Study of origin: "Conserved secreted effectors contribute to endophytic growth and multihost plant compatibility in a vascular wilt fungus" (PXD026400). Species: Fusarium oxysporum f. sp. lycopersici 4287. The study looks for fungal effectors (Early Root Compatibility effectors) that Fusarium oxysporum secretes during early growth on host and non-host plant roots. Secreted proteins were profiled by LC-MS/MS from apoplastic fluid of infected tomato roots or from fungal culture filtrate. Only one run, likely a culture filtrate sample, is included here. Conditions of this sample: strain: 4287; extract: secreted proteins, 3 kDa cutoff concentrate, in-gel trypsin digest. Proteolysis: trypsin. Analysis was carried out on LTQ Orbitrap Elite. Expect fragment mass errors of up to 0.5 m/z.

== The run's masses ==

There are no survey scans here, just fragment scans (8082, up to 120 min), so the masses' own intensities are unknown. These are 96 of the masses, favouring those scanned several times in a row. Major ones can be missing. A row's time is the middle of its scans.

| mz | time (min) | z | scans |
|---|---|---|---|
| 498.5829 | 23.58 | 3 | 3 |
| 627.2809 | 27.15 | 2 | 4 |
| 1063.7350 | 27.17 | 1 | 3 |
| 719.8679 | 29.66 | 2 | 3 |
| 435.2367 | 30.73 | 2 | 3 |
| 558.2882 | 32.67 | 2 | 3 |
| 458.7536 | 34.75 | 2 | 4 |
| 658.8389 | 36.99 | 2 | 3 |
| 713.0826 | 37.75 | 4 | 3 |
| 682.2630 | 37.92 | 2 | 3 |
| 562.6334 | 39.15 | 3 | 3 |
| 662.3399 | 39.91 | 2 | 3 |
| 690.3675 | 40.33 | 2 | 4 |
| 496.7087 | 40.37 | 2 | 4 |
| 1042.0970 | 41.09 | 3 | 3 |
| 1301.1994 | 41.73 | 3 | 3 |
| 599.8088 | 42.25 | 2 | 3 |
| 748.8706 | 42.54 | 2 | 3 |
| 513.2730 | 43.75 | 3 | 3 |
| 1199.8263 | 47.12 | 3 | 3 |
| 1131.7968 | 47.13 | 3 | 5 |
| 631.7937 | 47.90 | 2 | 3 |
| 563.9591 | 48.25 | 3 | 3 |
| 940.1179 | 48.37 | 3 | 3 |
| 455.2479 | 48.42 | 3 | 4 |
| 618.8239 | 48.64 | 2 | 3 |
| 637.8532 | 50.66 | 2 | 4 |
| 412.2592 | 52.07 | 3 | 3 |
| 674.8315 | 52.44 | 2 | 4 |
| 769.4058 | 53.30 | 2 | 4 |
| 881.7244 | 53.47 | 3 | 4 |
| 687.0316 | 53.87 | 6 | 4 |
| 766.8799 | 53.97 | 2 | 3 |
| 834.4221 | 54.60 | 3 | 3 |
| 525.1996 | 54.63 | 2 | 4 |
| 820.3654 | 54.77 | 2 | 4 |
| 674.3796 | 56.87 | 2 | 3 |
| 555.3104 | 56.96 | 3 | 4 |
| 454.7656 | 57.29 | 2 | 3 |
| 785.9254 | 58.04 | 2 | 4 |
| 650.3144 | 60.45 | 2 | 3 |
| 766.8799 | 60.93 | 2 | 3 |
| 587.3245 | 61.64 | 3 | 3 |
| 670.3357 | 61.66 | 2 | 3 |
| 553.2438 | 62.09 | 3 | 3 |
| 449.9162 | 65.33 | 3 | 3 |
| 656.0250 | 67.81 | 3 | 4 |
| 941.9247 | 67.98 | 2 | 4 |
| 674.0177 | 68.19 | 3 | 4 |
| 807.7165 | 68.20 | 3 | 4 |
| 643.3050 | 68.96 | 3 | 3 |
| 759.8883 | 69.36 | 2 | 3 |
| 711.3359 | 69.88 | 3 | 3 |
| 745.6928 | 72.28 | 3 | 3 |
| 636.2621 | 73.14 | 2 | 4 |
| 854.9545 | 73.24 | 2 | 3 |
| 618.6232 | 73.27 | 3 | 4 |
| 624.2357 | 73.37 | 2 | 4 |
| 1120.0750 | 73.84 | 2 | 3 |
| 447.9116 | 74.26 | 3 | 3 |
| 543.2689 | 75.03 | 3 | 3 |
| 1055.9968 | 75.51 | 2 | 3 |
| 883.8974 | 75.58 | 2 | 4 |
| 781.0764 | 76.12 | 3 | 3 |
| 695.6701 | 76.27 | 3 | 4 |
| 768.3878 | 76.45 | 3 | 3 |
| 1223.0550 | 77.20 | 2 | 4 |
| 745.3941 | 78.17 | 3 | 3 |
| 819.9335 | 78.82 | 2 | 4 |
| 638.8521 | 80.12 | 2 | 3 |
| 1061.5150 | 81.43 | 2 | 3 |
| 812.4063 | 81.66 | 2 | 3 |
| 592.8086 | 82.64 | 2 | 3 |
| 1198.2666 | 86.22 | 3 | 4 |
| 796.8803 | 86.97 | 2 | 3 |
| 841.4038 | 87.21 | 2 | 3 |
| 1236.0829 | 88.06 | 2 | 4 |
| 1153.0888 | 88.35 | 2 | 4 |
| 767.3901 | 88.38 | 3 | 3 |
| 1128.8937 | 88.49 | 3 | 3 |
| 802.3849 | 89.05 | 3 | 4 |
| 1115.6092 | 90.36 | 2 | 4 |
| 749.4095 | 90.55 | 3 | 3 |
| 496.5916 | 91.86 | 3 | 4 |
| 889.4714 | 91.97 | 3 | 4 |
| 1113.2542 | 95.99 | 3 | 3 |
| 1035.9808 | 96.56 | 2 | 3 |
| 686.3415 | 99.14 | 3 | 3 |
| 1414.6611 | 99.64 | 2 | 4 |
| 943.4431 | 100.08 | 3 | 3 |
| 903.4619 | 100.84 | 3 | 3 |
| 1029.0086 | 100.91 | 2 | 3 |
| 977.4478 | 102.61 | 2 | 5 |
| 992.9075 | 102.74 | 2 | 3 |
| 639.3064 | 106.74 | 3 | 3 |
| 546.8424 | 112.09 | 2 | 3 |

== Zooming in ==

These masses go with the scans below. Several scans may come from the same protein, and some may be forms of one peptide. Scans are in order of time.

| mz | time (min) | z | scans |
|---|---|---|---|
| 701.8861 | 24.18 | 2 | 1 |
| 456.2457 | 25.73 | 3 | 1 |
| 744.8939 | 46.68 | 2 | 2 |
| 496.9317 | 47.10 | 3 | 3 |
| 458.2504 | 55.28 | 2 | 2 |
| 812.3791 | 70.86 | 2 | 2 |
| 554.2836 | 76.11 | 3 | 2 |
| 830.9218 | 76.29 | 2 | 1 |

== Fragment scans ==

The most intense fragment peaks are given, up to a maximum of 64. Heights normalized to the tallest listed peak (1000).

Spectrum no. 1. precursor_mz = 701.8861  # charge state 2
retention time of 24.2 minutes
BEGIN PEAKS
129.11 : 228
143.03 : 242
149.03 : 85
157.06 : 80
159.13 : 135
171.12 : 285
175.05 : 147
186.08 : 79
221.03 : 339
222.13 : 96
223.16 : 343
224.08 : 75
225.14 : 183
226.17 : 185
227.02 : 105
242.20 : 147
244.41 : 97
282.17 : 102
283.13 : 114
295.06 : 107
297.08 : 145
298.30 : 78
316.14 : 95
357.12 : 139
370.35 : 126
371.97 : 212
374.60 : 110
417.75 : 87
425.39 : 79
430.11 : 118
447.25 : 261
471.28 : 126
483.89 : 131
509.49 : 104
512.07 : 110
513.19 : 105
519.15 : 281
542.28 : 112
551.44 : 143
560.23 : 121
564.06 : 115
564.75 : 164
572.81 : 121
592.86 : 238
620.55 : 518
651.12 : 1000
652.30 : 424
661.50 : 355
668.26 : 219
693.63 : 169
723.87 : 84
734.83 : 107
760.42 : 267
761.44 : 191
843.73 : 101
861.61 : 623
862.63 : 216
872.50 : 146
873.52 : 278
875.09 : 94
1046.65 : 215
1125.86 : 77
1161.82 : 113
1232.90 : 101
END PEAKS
Candidates, best first:
1. VAADGKTVTIGGGTR (firm)
Ions assigned:
BEGIN PEAKS
129.11 : 228 <unknown>
143.03 : 242 <a2>
149.03 : 85 <unknown>
157.06 : 80 <y1-H2O>
159.13 : 135 <unknown>
171.12 : 285 <b2>
175.05 : 147 <y1>
186.08 : 79 <unknown>
221.03 : 339 <unknown>
222.13 : 96 <unknown>
223.16 : 343 <unknown>
224.08 : 75 <unknown>
225.14 : 183 <unknown>
226.17 : 185 <unknown>
227.02 : 105 <unknown>
242.20 : 147 <b3>
244.41 : 97 <unknown>
282.17 : 102 <unknown>
283.13 : 114 <unknown>
295.06 : 107 <unknown>
297.08 : 145 <unknown>
298.30 : 78 <unknown>
316.14 : 95 <y3-NH3>
357.12 : 139 <b4>
370.35 : 126 <unknown>
371.97 : 212 <b8^2 or y8-H2O^2>
374.60 : 110 <unknown>
417.75 : 87 <unknown>
425.39 : 79 <unknown>
430.11 : 118 <unknown>
447.25 : 261 <y5>
471.28 : 126 <unknown>
483.89 : 131 <unknown>
509.49 : 104 <unknown>
512.07 : 110 <unknown>
513.19 : 105 <unknown>
519.15 : 281 <unknown>
542.28 : 112 <b6>
551.44 : 143 <unknown>
560.23 : 121 <y6>
564.06 : 115 <unknown>
564.75 : 164 <unknown>
572.81 : 121 <unknown>
592.86 : 238 <unknown>
620.55 : 518 <unknown>
651.12 : 1000 <unknown>
652.30 : 424 <unknown>
661.50 : 355 <y7>
668.26 : 219 <unknown>
693.63 : 169 <unknown>
723.87 : 84 <unknown>
734.83 : 107 <unknown>
760.42 : 267 <y8>
761.44 : 191 <unknown>
843.73 : 101 <unknown>
861.61 : 623 <y9>
862.63 : 216 <y9 isotope>
872.50 : 146 <unknown>
873.52 : 278 <unknown>
875.09 : 94 <unknown>
1046.65 : 215 <y11>
1125.86 : 77 <unknown>
1161.82 : 113 <unknown>
1232.90 : 101 <unknown>
END PEAKS

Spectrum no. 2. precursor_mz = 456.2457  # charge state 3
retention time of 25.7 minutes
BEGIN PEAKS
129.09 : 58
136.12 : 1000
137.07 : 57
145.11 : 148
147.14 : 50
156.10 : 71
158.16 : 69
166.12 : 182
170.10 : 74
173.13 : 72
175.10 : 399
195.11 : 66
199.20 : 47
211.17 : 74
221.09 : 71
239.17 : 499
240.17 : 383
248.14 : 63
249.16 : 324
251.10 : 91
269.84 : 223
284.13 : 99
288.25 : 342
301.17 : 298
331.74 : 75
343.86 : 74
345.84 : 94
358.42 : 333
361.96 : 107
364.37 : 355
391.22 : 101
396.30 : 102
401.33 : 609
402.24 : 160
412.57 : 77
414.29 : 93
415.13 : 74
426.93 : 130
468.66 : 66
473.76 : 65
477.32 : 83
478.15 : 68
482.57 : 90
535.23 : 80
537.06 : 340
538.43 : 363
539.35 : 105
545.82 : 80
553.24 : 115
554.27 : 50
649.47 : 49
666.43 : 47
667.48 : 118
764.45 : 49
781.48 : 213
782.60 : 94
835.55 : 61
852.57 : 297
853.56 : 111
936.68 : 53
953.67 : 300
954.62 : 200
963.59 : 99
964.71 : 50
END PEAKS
Candidates, best first:
1. LYHTANEHLLR (firm)
Ions assigned:
BEGIN PEAKS
129.09 : 58 <unknown>
136.12 : 1000 <imm. Y>
137.07 : 57 <unknown>
145.11 : 148 <unknown>
147.14 : 50 <unknown>
156.10 : 71 <unknown>
158.16 : 69 <y1-NH3>
166.12 : 182 <unknown>
170.10 : 74 <unknown>
173.13 : 72 <unknown>
175.10 : 399 <y1>
195.11 : 66 <unknown>
199.20 : 47 <unknown>
211.17 : 74 <unknown>
221.09 : 71 <unknown>
239.17 : 499 <unknown>
240.17 : 383 <unknown>
248.14 : 63 <unknown>
249.16 : 324 <a2>
251.10 : 91 <unknown>
269.84 : 223 <y4^2>
284.13 : 99 <unknown>
288.25 : 342 <y2>
301.17 : 298 <unknown>
331.74 : 75 <unknown>
343.86 : 74 <unknown>
345.84 : 94 <unknown>
358.42 : 333 <unknown>
361.96 : 107 <unknown>
364.37 : 355 <y9^3>
391.22 : 101 <y6^2>
396.30 : 102 <b3-H2O>
401.33 : 609 <y3>
402.24 : 160 <y3 isotope>
412.57 : 77 <unknown>
414.29 : 93 <b3>
415.13 : 74 <unknown>
426.93 : 130 <y7^2>
468.66 : 66 <unknown>
473.76 : 65 <unknown>
477.32 : 83 <y8^2>
478.15 : 68 <unknown>
482.57 : 90 <unknown>
535.23 : 80 <unknown>
537.06 : 340 <unknown>
538.43 : 363 <y4>
539.35 : 105 <y4 isotope>
545.82 : 80 <y9^2>
553.24 : 115 <unknown>
554.27 : 50 <unknown>
649.47 : 49 <y5-H2O>
666.43 : 47 <unknown>
667.48 : 118 <y5>
764.45 : 49 <y6-NH3>
781.48 : 213 <y6>
782.60 : 94 <y6 isotope>
835.55 : 61 <unknown>
852.57 : 297 <y7>
853.56 : 111 <y7 isotope>
936.68 : 53 <unknown>
953.67 : 300 <y8>
954.62 : 200 <y8 isotope>
963.59 : 99 <unknown>
964.71 : 50 <unknown>
END PEAKS

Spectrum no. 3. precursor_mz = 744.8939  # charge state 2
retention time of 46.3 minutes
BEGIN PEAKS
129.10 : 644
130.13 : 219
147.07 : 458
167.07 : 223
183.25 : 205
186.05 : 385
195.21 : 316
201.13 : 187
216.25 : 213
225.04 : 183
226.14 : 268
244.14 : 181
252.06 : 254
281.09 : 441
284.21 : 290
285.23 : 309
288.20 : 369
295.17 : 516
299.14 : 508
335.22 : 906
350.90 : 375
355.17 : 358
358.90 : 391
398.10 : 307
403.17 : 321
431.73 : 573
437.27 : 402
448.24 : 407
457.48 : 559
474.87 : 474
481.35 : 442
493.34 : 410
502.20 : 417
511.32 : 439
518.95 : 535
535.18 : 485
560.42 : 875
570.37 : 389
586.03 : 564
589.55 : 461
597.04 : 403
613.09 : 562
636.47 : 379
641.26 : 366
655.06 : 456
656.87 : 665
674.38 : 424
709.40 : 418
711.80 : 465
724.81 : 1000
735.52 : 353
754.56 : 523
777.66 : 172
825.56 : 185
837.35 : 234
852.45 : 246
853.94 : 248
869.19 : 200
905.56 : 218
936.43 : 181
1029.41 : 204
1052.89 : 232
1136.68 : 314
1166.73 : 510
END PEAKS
Candidates, best first:
1. GAGHNFGIVTSITSK (firm)
Ions assigned:
BEGIN PEAKS
129.10 : 644 <b2>
130.13 : 219 <unknown>
147.07 : 458 <y1>
167.07 : 223 <unknown>
183.25 : 205 <unknown>
186.05 : 385 <b3>
195.21 : 316 <unknown>
201.13 : 187 <unknown>
216.25 : 213 <y2-H2O>
225.04 : 183 <unknown>
226.14 : 268 <unknown>
244.14 : 181 <unknown>
252.06 : 254 <unknown>
281.09 : 441 <unknown>
284.21 : 290 <unknown>
285.23 : 309 <unknown>
288.20 : 369 <unknown>
295.17 : 516 <unknown>
299.14 : 508 <unknown>
335.22 : 906 <y3>
350.90 : 375 <unknown>
355.17 : 358 <unknown>
358.90 : 391 <unknown>
398.10 : 307 <unknown>
403.17 : 321 <unknown>
431.73 : 573 <unknown>
437.27 : 402 <b5>
448.24 : 407 <y4>
457.48 : 559 <unknown>
474.87 : 474 <unknown>
481.35 : 442 <unknown>
493.34 : 410 <unknown>
502.20 : 417 <unknown>
511.32 : 439 <unknown>
518.95 : 535 <unknown>
535.18 : 485 <y5>
560.42 : 875 <unknown>
570.37 : 389 <unknown>
586.03 : 564 <unknown>
589.55 : 461 <unknown>
597.04 : 403 <unknown>
613.09 : 562 <unknown>
636.47 : 379 <y6>
641.26 : 366 <b7>
655.06 : 456 <unknown>
656.87 : 665 <unknown>
674.38 : 424 <unknown>
709.40 : 418 <unknown>
711.80 : 465 <unknown>
724.81 : 1000 <unknown>
735.52 : 353 <y7>
754.56 : 523 <b8>
777.66 : 172 <unknown>
825.56 : 185 <a9>
837.35 : 234 <unknown>
852.45 : 246 <unknown>
853.94 : 248 <unknown>
869.19 : 200 <unknown>
905.56 : 218 <y9>
936.43 : 181 <b10-H2O>
1029.41 : 204 <unknown>
1052.89 : 232 <y10>
1136.68 : 314 <unknown>
1166.73 : 510 <y11>
END PEAKS

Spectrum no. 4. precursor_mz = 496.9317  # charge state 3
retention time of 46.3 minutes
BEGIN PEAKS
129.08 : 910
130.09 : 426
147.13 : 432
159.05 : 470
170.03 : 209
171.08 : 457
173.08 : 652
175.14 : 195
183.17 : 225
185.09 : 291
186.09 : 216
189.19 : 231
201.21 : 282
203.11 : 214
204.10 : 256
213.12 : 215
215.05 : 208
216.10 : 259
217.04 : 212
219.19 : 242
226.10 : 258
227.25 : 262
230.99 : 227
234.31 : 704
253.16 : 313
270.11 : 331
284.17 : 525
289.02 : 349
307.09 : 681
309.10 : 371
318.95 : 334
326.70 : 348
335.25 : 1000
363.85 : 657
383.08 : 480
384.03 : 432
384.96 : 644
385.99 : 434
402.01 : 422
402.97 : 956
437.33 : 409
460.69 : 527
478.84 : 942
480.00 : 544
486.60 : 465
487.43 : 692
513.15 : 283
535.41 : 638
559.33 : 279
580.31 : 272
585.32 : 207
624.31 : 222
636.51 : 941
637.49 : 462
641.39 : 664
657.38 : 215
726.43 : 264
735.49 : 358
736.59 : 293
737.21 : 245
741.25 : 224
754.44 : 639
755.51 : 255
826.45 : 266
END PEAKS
Same neutral mass as scan 3, in a different charge state and at about the same time. The peaks in common include scan 3's b5, b7, b8, y1, y3, y5, y6 and y7.
Candidates, best first:
1. GAGHNFGIVTSITSK (firm)
Ions assigned:
BEGIN PEAKS
129.08 : 910 <b2 or y1-H2O>
130.09 : 426 <unknown>
147.13 : 432 <y1>
159.05 : 470 <unknown>
170.03 : 209 <unknown>
171.08 : 457 <unknown>
173.08 : 652 <unknown>
175.14 : 195 <unknown>
183.17 : 225 <unknown>
185.09 : 291 <unknown>
186.09 : 216 <unknown>
189.19 : 231 <unknown>
201.21 : 282 <unknown>
203.11 : 214 <unknown>
204.10 : 256 <unknown>
213.12 : 215 <unknown>
215.05 : 208 <unknown>
216.10 : 259 <unknown>
217.04 : 212 <unknown>
219.19 : 242 <b5^2>
226.10 : 258 <unknown>
227.25 : 262 <unknown>
230.99 : 227 <unknown>
234.31 : 704 <y2>
253.16 : 313 <unknown>
270.11 : 331 <unknown>
284.17 : 525 <unknown>
289.02 : 349 <unknown>
307.09 : 681 <unknown>
309.10 : 371 <unknown>
318.95 : 334 <unknown>
326.70 : 348 <unknown>
335.25 : 1000 <y3>
363.85 : 657 <unknown>
383.08 : 480 <unknown>
384.03 : 432 <unknown>
384.96 : 644 <unknown>
385.99 : 434 <unknown>
402.01 : 422 <unknown>
402.97 : 956 <unknown>
437.33 : 409 <b5>
460.69 : 527 <unknown>
478.84 : 942 <unknown>
480.00 : 544 <unknown>
486.60 : 465 <unknown>
487.43 : 692 <unknown>
513.15 : 283 <unknown>
535.41 : 638 <y5>
559.33 : 279 <unknown>
580.31 : 272 <unknown>
585.32 : 207 <unknown>
624.31 : 222 <b7-NH3>
636.51 : 941 <y6>
637.49 : 462 <y6 isotope>
641.39 : 664 <b7>
657.38 : 215 <unknown>
726.43 : 264 <unknown>
735.49 : 358 <y7>
736.59 : 293 <unknown>
737.21 : 245 <unknown>
741.25 : 224 <unknown>
754.44 : 639 <b8>
755.51 : 255 <b8 isotope>
826.45 : 266 <unknown>
END PEAKS

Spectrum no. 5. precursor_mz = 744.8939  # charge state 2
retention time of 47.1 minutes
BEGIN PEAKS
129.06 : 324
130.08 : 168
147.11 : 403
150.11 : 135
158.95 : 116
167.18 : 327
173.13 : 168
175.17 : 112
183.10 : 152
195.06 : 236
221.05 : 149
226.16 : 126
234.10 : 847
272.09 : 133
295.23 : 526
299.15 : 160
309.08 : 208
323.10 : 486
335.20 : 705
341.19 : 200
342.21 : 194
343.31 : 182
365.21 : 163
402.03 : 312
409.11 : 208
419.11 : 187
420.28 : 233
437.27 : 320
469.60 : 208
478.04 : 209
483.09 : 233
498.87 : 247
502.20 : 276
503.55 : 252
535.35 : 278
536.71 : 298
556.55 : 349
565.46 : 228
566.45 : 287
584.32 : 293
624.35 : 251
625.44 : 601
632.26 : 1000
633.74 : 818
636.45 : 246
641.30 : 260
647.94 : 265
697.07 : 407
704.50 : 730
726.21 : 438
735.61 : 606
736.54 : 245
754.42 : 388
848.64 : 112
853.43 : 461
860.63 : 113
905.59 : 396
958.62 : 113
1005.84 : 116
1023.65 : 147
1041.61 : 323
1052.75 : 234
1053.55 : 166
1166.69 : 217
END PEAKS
Same precursor as scan 3. The peaks in common include that scan's b8, y1, y3, y5, y6, y9, y10 and y11.
Candidates, best first:
1. GAGHNFGIVTSITSK (firm)
Ions assigned:
BEGIN PEAKS
129.06 : 324 <b2>
130.08 : 168 <unknown>
147.11 : 403 <y1>
150.11 : 135 <unknown>
158.95 : 116 <unknown>
167.18 : 327 <unknown>
173.13 : 168 <unknown>
175.17 : 112 <unknown>
183.10 : 152 <unknown>
195.06 : 236 <unknown>
221.05 : 149 <unknown>
226.16 : 126 <unknown>
234.10 : 847 <y2>
272.09 : 133 <unknown>
295.23 : 526 <a4>
299.15 : 160 <unknown>
309.08 : 208 <unknown>
323.10 : 486 <b4>
335.20 : 705 <y3>
341.19 : 200 <unknown>
342.21 : 194 <unknown>
343.31 : 182 <unknown>
365.21 : 163 <unknown>
402.03 : 312 <unknown>
409.11 : 208 <unknown>
419.11 : 187 <unknown>
420.28 : 233 <b5-NH3>
437.27 : 320 <b5>
469.60 : 208 <unknown>
478.04 : 209 <unknown>
483.09 : 233 <unknown>
498.87 : 247 <unknown>
502.20 : 276 <unknown>
503.55 : 252 <unknown>
535.35 : 278 <y5>
536.71 : 298 <unknown>
556.55 : 349 <unknown>
565.46 : 228 <unknown>
566.45 : 287 <unknown>
584.32 : 293 <b6>
624.35 : 251 <b7-NH3>
625.44 : 601 <unknown>
632.26 : 1000 <unknown>
633.74 : 818 <unknown>
636.45 : 246 <y6>
641.30 : 260 <b7>
647.94 : 265 <unknown>
697.07 : 407 <unknown>
704.50 : 730 <unknown>
726.21 : 438 <unknown>
735.61 : 606 <unknown>
736.54 : 245 <unknown>
754.42 : 388 <b8>
848.64 : 112 <y8>
853.43 : 461 <b9>
860.63 : 113 <unknown>
905.59 : 396 <y9>
958.62 : 113 <unknown>
1005.84 : 116 <unknown>
1023.65 : 147 <unknown>
1041.61 : 323 <b11>
1052.75 : 234 <y10>
1053.55 : 166 <unknown>
1166.69 : 217 <y11>
END PEAKS

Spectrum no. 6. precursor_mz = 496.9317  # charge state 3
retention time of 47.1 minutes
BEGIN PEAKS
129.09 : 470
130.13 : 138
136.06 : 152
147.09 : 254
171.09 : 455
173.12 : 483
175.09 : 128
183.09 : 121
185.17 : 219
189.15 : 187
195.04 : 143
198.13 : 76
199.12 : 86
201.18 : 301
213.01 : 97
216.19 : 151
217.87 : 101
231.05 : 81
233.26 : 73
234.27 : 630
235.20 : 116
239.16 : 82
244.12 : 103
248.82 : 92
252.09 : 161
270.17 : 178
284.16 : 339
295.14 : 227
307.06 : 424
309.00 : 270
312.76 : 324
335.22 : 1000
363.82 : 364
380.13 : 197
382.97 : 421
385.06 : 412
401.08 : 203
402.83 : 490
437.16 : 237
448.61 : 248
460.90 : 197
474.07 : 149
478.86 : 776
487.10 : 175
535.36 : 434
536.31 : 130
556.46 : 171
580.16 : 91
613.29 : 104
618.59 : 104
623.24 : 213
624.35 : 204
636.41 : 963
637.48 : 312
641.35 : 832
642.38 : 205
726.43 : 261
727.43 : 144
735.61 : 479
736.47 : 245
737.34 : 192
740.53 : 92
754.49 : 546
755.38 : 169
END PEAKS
The same precursor as scan 4. Recurring here: scan 4's b7, b8, y1, y2, y3, y5, y6 and y7.
Candidates, best first:
1. GAGHNFGIVTSITSK (firm)
Ions assigned:
BEGIN PEAKS
129.09 : 470 <b2>
130.13 : 138 <unknown>
136.06 : 152 <unknown>
147.09 : 254 <y1>
171.09 : 455 <unknown>
173.12 : 483 <unknown>
175.09 : 128 <unknown>
183.09 : 121 <unknown>
185.17 : 219 <unknown>
189.15 : 187 <unknown>
195.04 : 143 <unknown>
198.13 : 76 <unknown>
199.12 : 86 <unknown>
201.18 : 301 <unknown>
213.01 : 97 <unknown>
216.19 : 151 <y2-H2O>
217.87 : 101 <unknown>
231.05 : 81 <unknown>
233.26 : 73 <unknown>
234.27 : 630 <y2>
235.20 : 116 <unknown>
239.16 : 82 <unknown>
244.12 : 103 <unknown>
248.82 : 92 <unknown>
252.09 : 161 <unknown>
270.17 : 178 <unknown>
284.16 : 339 <unknown>
295.14 : 227 <unknown>
307.06 : 424 <unknown>
309.00 : 270 <unknown>
312.76 : 324 <unknown>
335.22 : 1000 <y3>
363.82 : 364 <unknown>
380.13 : 197 <unknown>
382.97 : 421 <unknown>
385.06 : 412 <unknown>
401.08 : 203 <unknown>
402.83 : 490 <unknown>
437.16 : 237 <b5>
448.61 : 248 <unknown>
460.90 : 197 <unknown>
474.07 : 149 <unknown>
478.86 : 776 <unknown>
487.10 : 175 <unknown>
535.36 : 434 <y5>
536.31 : 130 <y5 isotope>
556.46 : 171 <unknown>
580.16 : 91 <unknown>
613.29 : 104 <unknown>
618.59 : 104 <unknown>
623.24 : 213 <unknown>
624.35 : 204 <unknown>
636.41 : 963 <y6>
637.48 : 312 <y6 isotope>
641.35 : 832 <b7>
642.38 : 205 <b7 isotope>
726.43 : 261 <unknown>
727.43 : 144 <unknown>
735.61 : 479 <y7>
736.47 : 245 <y7 isotope>
737.34 : 192 <unknown>
740.53 : 92 <unknown>
754.49 : 546 <b8>
755.38 : 169 <b8 isotope>
END PEAKS

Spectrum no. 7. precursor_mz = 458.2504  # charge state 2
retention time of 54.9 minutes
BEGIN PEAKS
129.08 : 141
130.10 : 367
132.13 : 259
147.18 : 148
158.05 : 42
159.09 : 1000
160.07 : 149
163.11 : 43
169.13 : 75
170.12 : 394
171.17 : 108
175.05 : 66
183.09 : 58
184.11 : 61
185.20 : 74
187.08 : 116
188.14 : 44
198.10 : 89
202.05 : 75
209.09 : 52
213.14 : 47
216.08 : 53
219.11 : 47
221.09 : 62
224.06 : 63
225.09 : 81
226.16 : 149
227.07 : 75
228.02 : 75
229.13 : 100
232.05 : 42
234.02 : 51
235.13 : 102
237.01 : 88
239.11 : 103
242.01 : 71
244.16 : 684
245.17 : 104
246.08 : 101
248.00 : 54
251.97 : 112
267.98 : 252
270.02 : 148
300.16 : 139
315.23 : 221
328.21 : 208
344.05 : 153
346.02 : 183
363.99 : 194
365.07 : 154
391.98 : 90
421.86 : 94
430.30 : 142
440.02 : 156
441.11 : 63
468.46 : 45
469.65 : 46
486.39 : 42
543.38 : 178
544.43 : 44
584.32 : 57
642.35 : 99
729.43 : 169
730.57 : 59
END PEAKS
Candidates, best first:
1. WSVLDAPK (firm)
Ions assigned:
BEGIN PEAKS
129.08 : 141 <unknown>
130.10 : 367 <y1-NH3>
132.13 : 259 <unknown>
147.18 : 148 <y1>
158.05 : 42 <unknown>
159.09 : 1000 <unknown>
160.07 : 149 <unknown>
163.11 : 43 <unknown>
169.13 : 75 <unknown>
170.12 : 394 <unknown>
171.17 : 108 <unknown>
175.05 : 66 <unknown>
183.09 : 58 <unknown>
184.11 : 61 <unknown>
185.20 : 74 <unknown>
187.08 : 116 <unknown>
188.14 : 44 <unknown>
198.10 : 89 <unknown>
202.05 : 75 <unknown>
209.09 : 52 <unknown>
213.14 : 47 <unknown>
216.08 : 53 <unknown>
219.11 : 47 <unknown>
221.09 : 62 <unknown>
224.06 : 63 <unknown>
225.09 : 81 <unknown>
226.16 : 149 <y2-H2O>
227.07 : 75 <unknown>
228.02 : 75 <unknown>
229.13 : 100 <unknown>
232.05 : 42 <unknown>
234.02 : 51 <unknown>
235.13 : 102 <unknown>
237.01 : 88 <unknown>
239.11 : 103 <unknown>
242.01 : 71 <unknown>
244.16 : 684 <y2>
245.17 : 104 <unknown>
246.08 : 101 <unknown>
248.00 : 54 <unknown>
251.97 : 112 <unknown>
267.98 : 252 <unknown>
270.02 : 148 <unknown>
300.16 : 139 <unknown>
315.23 : 221 <y3>
328.21 : 208 <unknown>
344.05 : 153 <unknown>
346.02 : 183 <unknown>
363.99 : 194 <unknown>
365.07 : 154 <unknown>
391.98 : 90 <unknown>
421.86 : 94 <unknown>
430.30 : 142 <y4>
440.02 : 156 <unknown>
441.11 : 63 <unknown>
468.46 : 45 <unknown>
469.65 : 46 <unknown>
486.39 : 42 <b4>
543.38 : 178 <y5>
544.43 : 44 <y5 isotope>
584.32 : 57 <unknown>
642.35 : 99 <y6>
729.43 : 169 <y7>
730.57 : 59 <y7 isotope>
END PEAKS

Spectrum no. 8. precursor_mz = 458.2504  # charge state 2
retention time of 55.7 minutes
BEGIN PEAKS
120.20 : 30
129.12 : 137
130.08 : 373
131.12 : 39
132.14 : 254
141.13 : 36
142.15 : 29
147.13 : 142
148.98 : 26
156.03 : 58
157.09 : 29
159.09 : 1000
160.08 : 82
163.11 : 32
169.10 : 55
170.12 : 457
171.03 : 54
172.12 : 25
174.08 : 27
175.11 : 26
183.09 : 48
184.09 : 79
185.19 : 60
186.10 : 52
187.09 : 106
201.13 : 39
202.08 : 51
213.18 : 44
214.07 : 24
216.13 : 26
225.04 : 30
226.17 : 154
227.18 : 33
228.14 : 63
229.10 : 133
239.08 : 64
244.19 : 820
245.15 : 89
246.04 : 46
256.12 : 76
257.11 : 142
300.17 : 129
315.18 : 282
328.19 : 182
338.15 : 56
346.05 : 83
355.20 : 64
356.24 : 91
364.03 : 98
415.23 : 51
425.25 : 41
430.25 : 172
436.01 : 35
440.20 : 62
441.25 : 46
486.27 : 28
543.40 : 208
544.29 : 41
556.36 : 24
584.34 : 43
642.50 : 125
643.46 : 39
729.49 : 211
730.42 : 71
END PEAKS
The same precursor as scan 7. Shared peaks include that scan's b4, y1, y2, y3, y4, y5, y6 and y7.
Candidates, best first:
1. WSVLDAPK (firm)
Ions assigned:
BEGIN PEAKS
120.20 : 30 <unknown>
129.12 : 137 <y1-H2O>
130.08 : 373 <y1-NH3>
131.12 : 39 <unknown>
132.14 : 254 <unknown>
141.13 : 36 <unknown>
142.15 : 29 <unknown>
147.13 : 142 <y1>
148.98 : 26 <unknown>
156.03 : 58 <unknown>
157.09 : 29 <unknown>
159.09 : 1000 <unknown>
160.08 : 82 <unknown>
163.11 : 32 <unknown>
169.10 : 55 <unknown>
170.12 : 457 <unknown>
171.03 : 54 <unknown>
172.12 : 25 <unknown>
174.08 : 27 <unknown>
175.11 : 26 <unknown>
183.09 : 48 <unknown>
184.09 : 79 <unknown>
185.19 : 60 <unknown>
186.10 : 52 <unknown>
187.09 : 106 <unknown>
201.13 : 39 <unknown>
202.08 : 51 <unknown>
213.18 : 44 <unknown>
214.07 : 24 <unknown>
216.13 : 26 <unknown>
225.04 : 30 <unknown>
226.17 : 154 <y2-H2O>
227.18 : 33 <unknown>
228.14 : 63 <unknown>
229.10 : 133 <unknown>
239.08 : 64 <unknown>
244.19 : 820 <y2>
245.15 : 89 <unknown>
246.04 : 46 <unknown>
256.12 : 76 <b2-H2O>
257.11 : 142 <b2-NH3>
300.17 : 129 <unknown>
315.18 : 282 <y3>
328.19 : 182 <unknown>
338.15 : 56 <unknown>
346.05 : 83 <unknown>
355.20 : 64 <b3-H2O>
356.24 : 91 <y7-H2O^2 or b3-NH3>
364.03 : 98 <unknown>
415.23 : 51 <unknown>
425.25 : 41 <unknown>
430.25 : 172 <y4>
436.01 : 35 <unknown>
440.20 : 62 <unknown>
441.25 : 46 <unknown>
486.27 : 28 <b4>
543.40 : 208 <y5>
544.29 : 41 <y5 isotope>
556.36 : 24 <unknown>
584.34 : 43 <unknown>
642.50 : 125 <y6>
643.46 : 39 <y6 isotope>
729.49 : 211 <y7>
730.42 : 71 <y7 isotope>
END PEAKS

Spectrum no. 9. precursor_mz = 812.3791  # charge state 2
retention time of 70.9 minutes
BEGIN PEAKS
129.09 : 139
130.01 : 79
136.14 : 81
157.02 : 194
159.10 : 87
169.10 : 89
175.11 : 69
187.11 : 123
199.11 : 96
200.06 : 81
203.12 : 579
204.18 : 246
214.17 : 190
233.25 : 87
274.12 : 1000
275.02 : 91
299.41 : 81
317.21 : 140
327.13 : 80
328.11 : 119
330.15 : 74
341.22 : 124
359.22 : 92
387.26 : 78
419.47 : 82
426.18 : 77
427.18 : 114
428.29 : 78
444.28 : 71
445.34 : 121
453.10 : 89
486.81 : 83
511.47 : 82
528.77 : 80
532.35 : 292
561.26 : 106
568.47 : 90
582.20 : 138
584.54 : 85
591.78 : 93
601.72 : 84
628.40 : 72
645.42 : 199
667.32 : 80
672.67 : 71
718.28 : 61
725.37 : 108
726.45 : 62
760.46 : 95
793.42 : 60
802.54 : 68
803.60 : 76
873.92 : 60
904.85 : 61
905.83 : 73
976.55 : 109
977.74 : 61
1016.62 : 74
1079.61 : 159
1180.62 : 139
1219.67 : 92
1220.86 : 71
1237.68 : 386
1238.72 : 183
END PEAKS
Candidates, best first:
1. SDAIGTCSEDLSQLGK (firm)
Ions assigned:
BEGIN PEAKS
129.09 : 139 <y1-H2O>
130.01 : 79 <unknown>
136.14 : 81 <unknown>
157.02 : 194 <unknown>
159.10 : 87 <unknown>
169.10 : 89 <unknown>
175.11 : 69 <a2>
187.11 : 123 <y2-NH3>
199.11 : 96 <unknown>
200.06 : 81 <unknown>
203.12 : 579 <b2>
204.18 : 246 <y2>
214.17 : 190 <unknown>
233.25 : 87 <unknown>
274.12 : 1000 <b3>
275.02 : 91 <unknown>
299.41 : 81 <unknown>
317.21 : 140 <y3>
327.13 : 80 <unknown>
328.11 : 119 <unknown>
330.15 : 74 <unknown>
341.22 : 124 <unknown>
359.22 : 92 <a4>
387.26 : 78 <b4>
419.47 : 82 <unknown>
426.18 : 77 <b5-H2O>
427.18 : 114 <unknown>
428.29 : 78 <unknown>
444.28 : 71 <b5>
445.34 : 121 <y4>
453.10 : 89 <unknown>
486.81 : 83 <unknown>
511.47 : 82 <unknown>
528.77 : 80 <unknown>
532.35 : 292 <y5>
561.26 : 106 <unknown>
568.47 : 90 <unknown>
582.20 : 138 <unknown>
584.54 : 85 <unknown>
591.78 : 93 <unknown>
601.72 : 84 <unknown>
628.40 : 72 <y6-NH3>
645.42 : 199 <y6>
667.32 : 80 <unknown>
672.67 : 71 <unknown>
718.28 : 61 <b8-NH3>
725.37 : 108 <unknown>
726.45 : 62 <unknown>
760.46 : 95 <y7>
793.42 : 60 <unknown>
802.54 : 68 <unknown>
803.60 : 76 <parent-H2O^2>
873.92 : 60 <unknown>
904.85 : 61 <unknown>
905.83 : 73 <unknown>
976.55 : 109 <y9>
977.74 : 61 <y9 isotope>
1016.62 : 74 <unknown>
1079.61 : 159 <y10>
1180.62 : 139 <y11>
1219.67 : 92 <unknown>
1220.86 : 71 <unknown>
1237.68 : 386 <y12>
1238.72 : 183 <y12 isotope>
END PEAKS

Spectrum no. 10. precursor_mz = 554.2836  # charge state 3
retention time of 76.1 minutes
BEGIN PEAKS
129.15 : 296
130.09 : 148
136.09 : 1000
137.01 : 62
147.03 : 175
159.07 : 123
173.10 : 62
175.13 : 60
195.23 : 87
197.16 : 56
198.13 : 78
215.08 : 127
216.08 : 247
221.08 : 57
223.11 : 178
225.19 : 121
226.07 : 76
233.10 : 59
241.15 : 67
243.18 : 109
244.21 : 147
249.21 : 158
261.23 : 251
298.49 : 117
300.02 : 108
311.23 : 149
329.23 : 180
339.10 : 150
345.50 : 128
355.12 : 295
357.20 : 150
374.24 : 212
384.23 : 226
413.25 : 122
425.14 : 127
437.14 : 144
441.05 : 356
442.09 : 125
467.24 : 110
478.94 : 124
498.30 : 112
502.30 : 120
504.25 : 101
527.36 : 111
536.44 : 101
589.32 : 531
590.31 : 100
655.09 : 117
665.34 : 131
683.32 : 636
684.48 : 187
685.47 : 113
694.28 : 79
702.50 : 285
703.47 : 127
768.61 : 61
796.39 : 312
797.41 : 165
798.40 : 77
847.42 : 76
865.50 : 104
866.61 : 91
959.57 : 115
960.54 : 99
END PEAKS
Candidates, best first:
1. MDHGIEIYLSQLNK (firm)
Ions assigned:
BEGIN PEAKS
129.15 : 296 <y1-H2O>
130.09 : 148 <unknown>
136.09 : 1000 <imm. Y>
137.01 : 62 <unknown>
147.03 : 175 <y1>
159.07 : 123 <unknown>
173.10 : 62 <unknown>
175.13 : 60 <unknown>
195.23 : 87 <unknown>
197.16 : 56 <unknown>
198.13 : 78 <unknown>
215.08 : 127 <unknown>
216.08 : 247 <unknown>
221.08 : 57 <b4^2>
223.11 : 178 <unknown>
225.19 : 121 <unknown>
226.07 : 76 <unknown>
233.10 : 59 <unknown>
241.15 : 67 <unknown>
243.18 : 109 <y2-H2O>
244.21 : 147 <unknown>
249.21 : 158 <unknown>
261.23 : 251 <y2>
298.49 : 117 <unknown>
300.02 : 108 <unknown>
311.23 : 149 <unknown>
329.23 : 180 <unknown>
339.10 : 150 <unknown>
345.50 : 128 <unknown>
355.12 : 295 <unknown>
357.20 : 150 <y3-NH3>
374.24 : 212 <y3>
384.23 : 226 <b3>
413.25 : 122 <unknown>
425.14 : 127 <unknown>
437.14 : 144 <unknown>
441.05 : 356 <b4>
442.09 : 125 <b4 isotope>
467.24 : 110 <unknown>
478.94 : 124 <unknown>
498.30 : 112 <unknown>
502.30 : 120 <y4>
504.25 : 101 <unknown>
527.36 : 111 <unknown>
536.44 : 101 <unknown>
589.32 : 531 <y5>
590.31 : 100 <y5 isotope>
655.09 : 117 <unknown>
665.34 : 131 <b6-H2O>
683.32 : 636 <b6>
684.48 : 187 <b6 isotope>
685.47 : 113 <unknown>
694.28 : 79 <unknown>
702.50 : 285 <y6>
703.47 : 127 <y6 isotope>
768.61 : 61 <unknown>
796.39 : 312 <b7>
797.41 : 165 <b7 isotope>
798.40 : 77 <unknown>
847.42 : 76 <y7-H2O>
865.50 : 104 <y7>
866.61 : 91 <unknown>
959.57 : 115 <b8>
960.54 : 99 <unknown>
END PEAKS

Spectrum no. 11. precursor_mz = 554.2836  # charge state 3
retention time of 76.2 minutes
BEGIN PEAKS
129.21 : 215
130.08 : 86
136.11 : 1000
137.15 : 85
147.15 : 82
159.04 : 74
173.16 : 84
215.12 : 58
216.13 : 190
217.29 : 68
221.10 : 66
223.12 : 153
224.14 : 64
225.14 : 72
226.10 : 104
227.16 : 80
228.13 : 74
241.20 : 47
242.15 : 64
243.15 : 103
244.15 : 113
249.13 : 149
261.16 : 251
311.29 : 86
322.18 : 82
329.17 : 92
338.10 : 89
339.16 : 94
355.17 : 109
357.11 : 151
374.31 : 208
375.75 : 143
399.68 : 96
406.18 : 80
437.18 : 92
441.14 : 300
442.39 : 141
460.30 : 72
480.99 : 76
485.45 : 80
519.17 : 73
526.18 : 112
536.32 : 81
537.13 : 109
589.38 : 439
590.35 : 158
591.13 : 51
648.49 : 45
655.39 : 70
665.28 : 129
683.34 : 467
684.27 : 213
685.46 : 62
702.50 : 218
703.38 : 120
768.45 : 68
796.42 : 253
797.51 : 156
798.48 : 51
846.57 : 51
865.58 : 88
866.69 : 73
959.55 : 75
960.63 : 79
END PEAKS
Same precursor as scan 10 and at about the same time. Shared peaks include scan 10's b7, b8, y1, y2, y3, y5, y6 and y7.
Candidates, best first:
1. MDHGIEIYLSQLNK (firm)
Ions assigned:
BEGIN PEAKS
129.21 : 215 <unknown>
130.08 : 86 <unknown>
136.11 : 1000 <imm. Y>
137.15 : 85 <unknown>
147.15 : 82 <y1>
159.04 : 74 <unknown>
173.16 : 84 <unknown>
215.12 : 58 <unknown>
216.13 : 190 <unknown>
217.29 : 68 <unknown>
221.10 : 66 <b4^2>
223.12 : 153 <unknown>
224.14 : 64 <unknown>
225.14 : 72 <unknown>
226.10 : 104 <unknown>
227.16 : 80 <unknown>
228.13 : 74 <unknown>
241.20 : 47 <unknown>
242.15 : 64 <unknown>
243.15 : 103 <y2-H2O>
244.15 : 113 <y2-NH3>
249.13 : 149 <unknown>
261.16 : 251 <y2>
311.29 : 86 <unknown>
322.18 : 82 <unknown>
329.17 : 92 <unknown>
338.10 : 89 <unknown>
339.16 : 94 <unknown>
355.17 : 109 <unknown>
357.11 : 151 <unknown>
374.31 : 208 <y3>
375.75 : 143 <unknown>
399.68 : 96 <unknown>
406.18 : 80 <unknown>
437.18 : 92 <unknown>
441.14 : 300 <b4>
442.39 : 141 <unknown>
460.30 : 72 <unknown>
480.99 : 76 <unknown>
485.45 : 80 <unknown>
519.17 : 73 <unknown>
526.18 : 112 <unknown>
536.32 : 81 <b5-H2O>
537.13 : 109 <b9^2>
589.38 : 439 <y5>
590.35 : 158 <y5 isotope>
591.13 : 51 <unknown>
648.49 : 45 <unknown>
655.39 : 70 <unknown>
665.28 : 129 <b6-H2O>
683.34 : 467 <b6>
684.27 : 213 <b6 isotope>
685.46 : 62 <unknown>
702.50 : 218 <y6>
703.38 : 120 <y6 isotope>
768.45 : 68 <unknown>
796.42 : 253 <b7>
797.51 : 156 <b7 isotope>
798.48 : 51 <unknown>
846.57 : 51 <unknown>
865.58 : 88 <y7>
866.69 : 73 <unknown>
959.55 : 75 <b8>
960.63 : 79 <y8-H2O>
END PEAKS

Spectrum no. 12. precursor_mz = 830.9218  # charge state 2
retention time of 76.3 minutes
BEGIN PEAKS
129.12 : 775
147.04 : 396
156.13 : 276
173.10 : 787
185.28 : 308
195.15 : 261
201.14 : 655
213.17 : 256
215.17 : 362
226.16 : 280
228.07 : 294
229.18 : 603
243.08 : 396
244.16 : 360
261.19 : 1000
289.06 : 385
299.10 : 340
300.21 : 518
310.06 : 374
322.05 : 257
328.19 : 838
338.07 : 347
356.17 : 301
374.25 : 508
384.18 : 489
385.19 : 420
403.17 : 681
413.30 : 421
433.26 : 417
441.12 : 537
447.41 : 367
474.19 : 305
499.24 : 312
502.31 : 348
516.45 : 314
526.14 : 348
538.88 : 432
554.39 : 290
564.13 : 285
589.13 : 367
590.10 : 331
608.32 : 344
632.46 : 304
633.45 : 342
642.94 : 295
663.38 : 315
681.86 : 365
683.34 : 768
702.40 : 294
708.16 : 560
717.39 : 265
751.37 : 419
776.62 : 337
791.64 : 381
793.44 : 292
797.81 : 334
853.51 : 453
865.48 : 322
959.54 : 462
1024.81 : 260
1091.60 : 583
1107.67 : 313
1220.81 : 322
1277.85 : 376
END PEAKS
Same neutral mass as scan 10, at another charge and at about the same time. Shared peaks include that scan's b6, b8, y1, y2, y3, y4, y6 and y7.
Candidates, best first:
1. MDHGIEIYLSQLNK (firm)
Ions assigned:
BEGIN PEAKS
129.12 : 775 <y1-H2O>
147.04 : 396 <y1>
156.13 : 276 <unknown>
173.10 : 787 <unknown>
185.28 : 308 <unknown>
195.15 : 261 <unknown>
201.14 : 655 <unknown>
213.17 : 256 <unknown>
215.17 : 362 <unknown>
226.16 : 280 <unknown>
228.07 : 294 <unknown>
229.18 : 603 <unknown>
243.08 : 396 <unknown>
244.16 : 360 <unknown>
261.19 : 1000 <y2>
289.06 : 385 <unknown>
299.10 : 340 <unknown>
300.21 : 518 <unknown>
310.06 : 374 <unknown>
322.05 : 257 <unknown>
328.19 : 838 <unknown>
338.07 : 347 <unknown>
356.17 : 301 <a3>
374.25 : 508 <y3>
384.18 : 489 <b3>
385.19 : 420 <unknown>
403.17 : 681 <unknown>
413.30 : 421 <unknown>
433.26 : 417 <y7^2>
441.12 : 537 <b4>
447.41 : 367 <unknown>
474.19 : 305 <unknown>
499.24 : 312 <unknown>
502.31 : 348 <y4>
516.45 : 314 <unknown>
526.14 : 348 <unknown>
538.88 : 432 <unknown>
554.39 : 290 <b5 or y9^2>
564.13 : 285 <unknown>
589.13 : 367 <unknown>
590.10 : 331 <unknown>
608.32 : 344 <unknown>
632.46 : 304 <unknown>
633.45 : 342 <unknown>
642.94 : 295 <unknown>
663.38 : 315 <unknown>
681.86 : 365 <unknown>
683.34 : 768 <b6>
702.40 : 294 <y6>
708.16 : 560 <y12^2>
717.39 : 265 <unknown>
751.37 : 419 <unknown>
776.62 : 337 <unknown>
791.64 : 381 <unknown>
793.44 : 292 <unknown>
797.81 : 334 <unknown>
853.51 : 453 <unknown>
865.48 : 322 <y7>
959.54 : 462 <b8>
1024.81 : 260 <unknown>
1091.60 : 583 <unknown>
1107.67 : 313 <y9>
1220.81 : 322 <y10>
1277.85 : 376 <y11>
END PEAKS

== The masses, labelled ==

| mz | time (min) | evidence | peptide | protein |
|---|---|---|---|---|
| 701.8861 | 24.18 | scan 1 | VAADGKTVTIGGGTR | FAD-binding PCMH-type domain-containing protein (A0A0J9VE01) |
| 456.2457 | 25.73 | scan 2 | LYHTANEHLLR | FAD-binding PCMH-type domain-containing protein (A0A0J9VE01) |
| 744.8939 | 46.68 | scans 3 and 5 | GAGHNFGIVTSITSK | FAD-binding PCMH-type domain-containing protein (A0A0J9VE01) |
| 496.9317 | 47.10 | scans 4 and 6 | GAGHNFGIVTSITSK | FAD-binding PCMH-type domain-containing protein (A0A0J9VE01) |
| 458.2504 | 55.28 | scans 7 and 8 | WSVLDAPK | FAD-binding PCMH-type domain-containing protein (A0A0J9VE01) |
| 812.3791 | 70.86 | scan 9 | SDAIGTCSEDLSQLGK | FAD-binding PCMH-type domain-containing protein (A0A0J9VE01) |
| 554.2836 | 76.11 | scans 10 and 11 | MDHGIEIYLSQLNK | FAD-binding PCMH-type domain-containing protein (A0A0J9VE01) |
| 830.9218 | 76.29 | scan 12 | MDHGIEIYLSQLNK | FAD-binding PCMH-type domain-containing protein (A0A0J9VE01) |

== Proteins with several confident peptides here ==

- Scans 1, 2, 3, 4, 5, 6, 7, 8, 9, 10, 11 and 12: 6 peptides of FAD-binding PCMH-type domain-containing protein (FOXG_09791, A0A0J9VE01). These scans cover residues 28-43, 66-73, 116-129, 132-146, 221-235 and 259-269 of its 502 residues.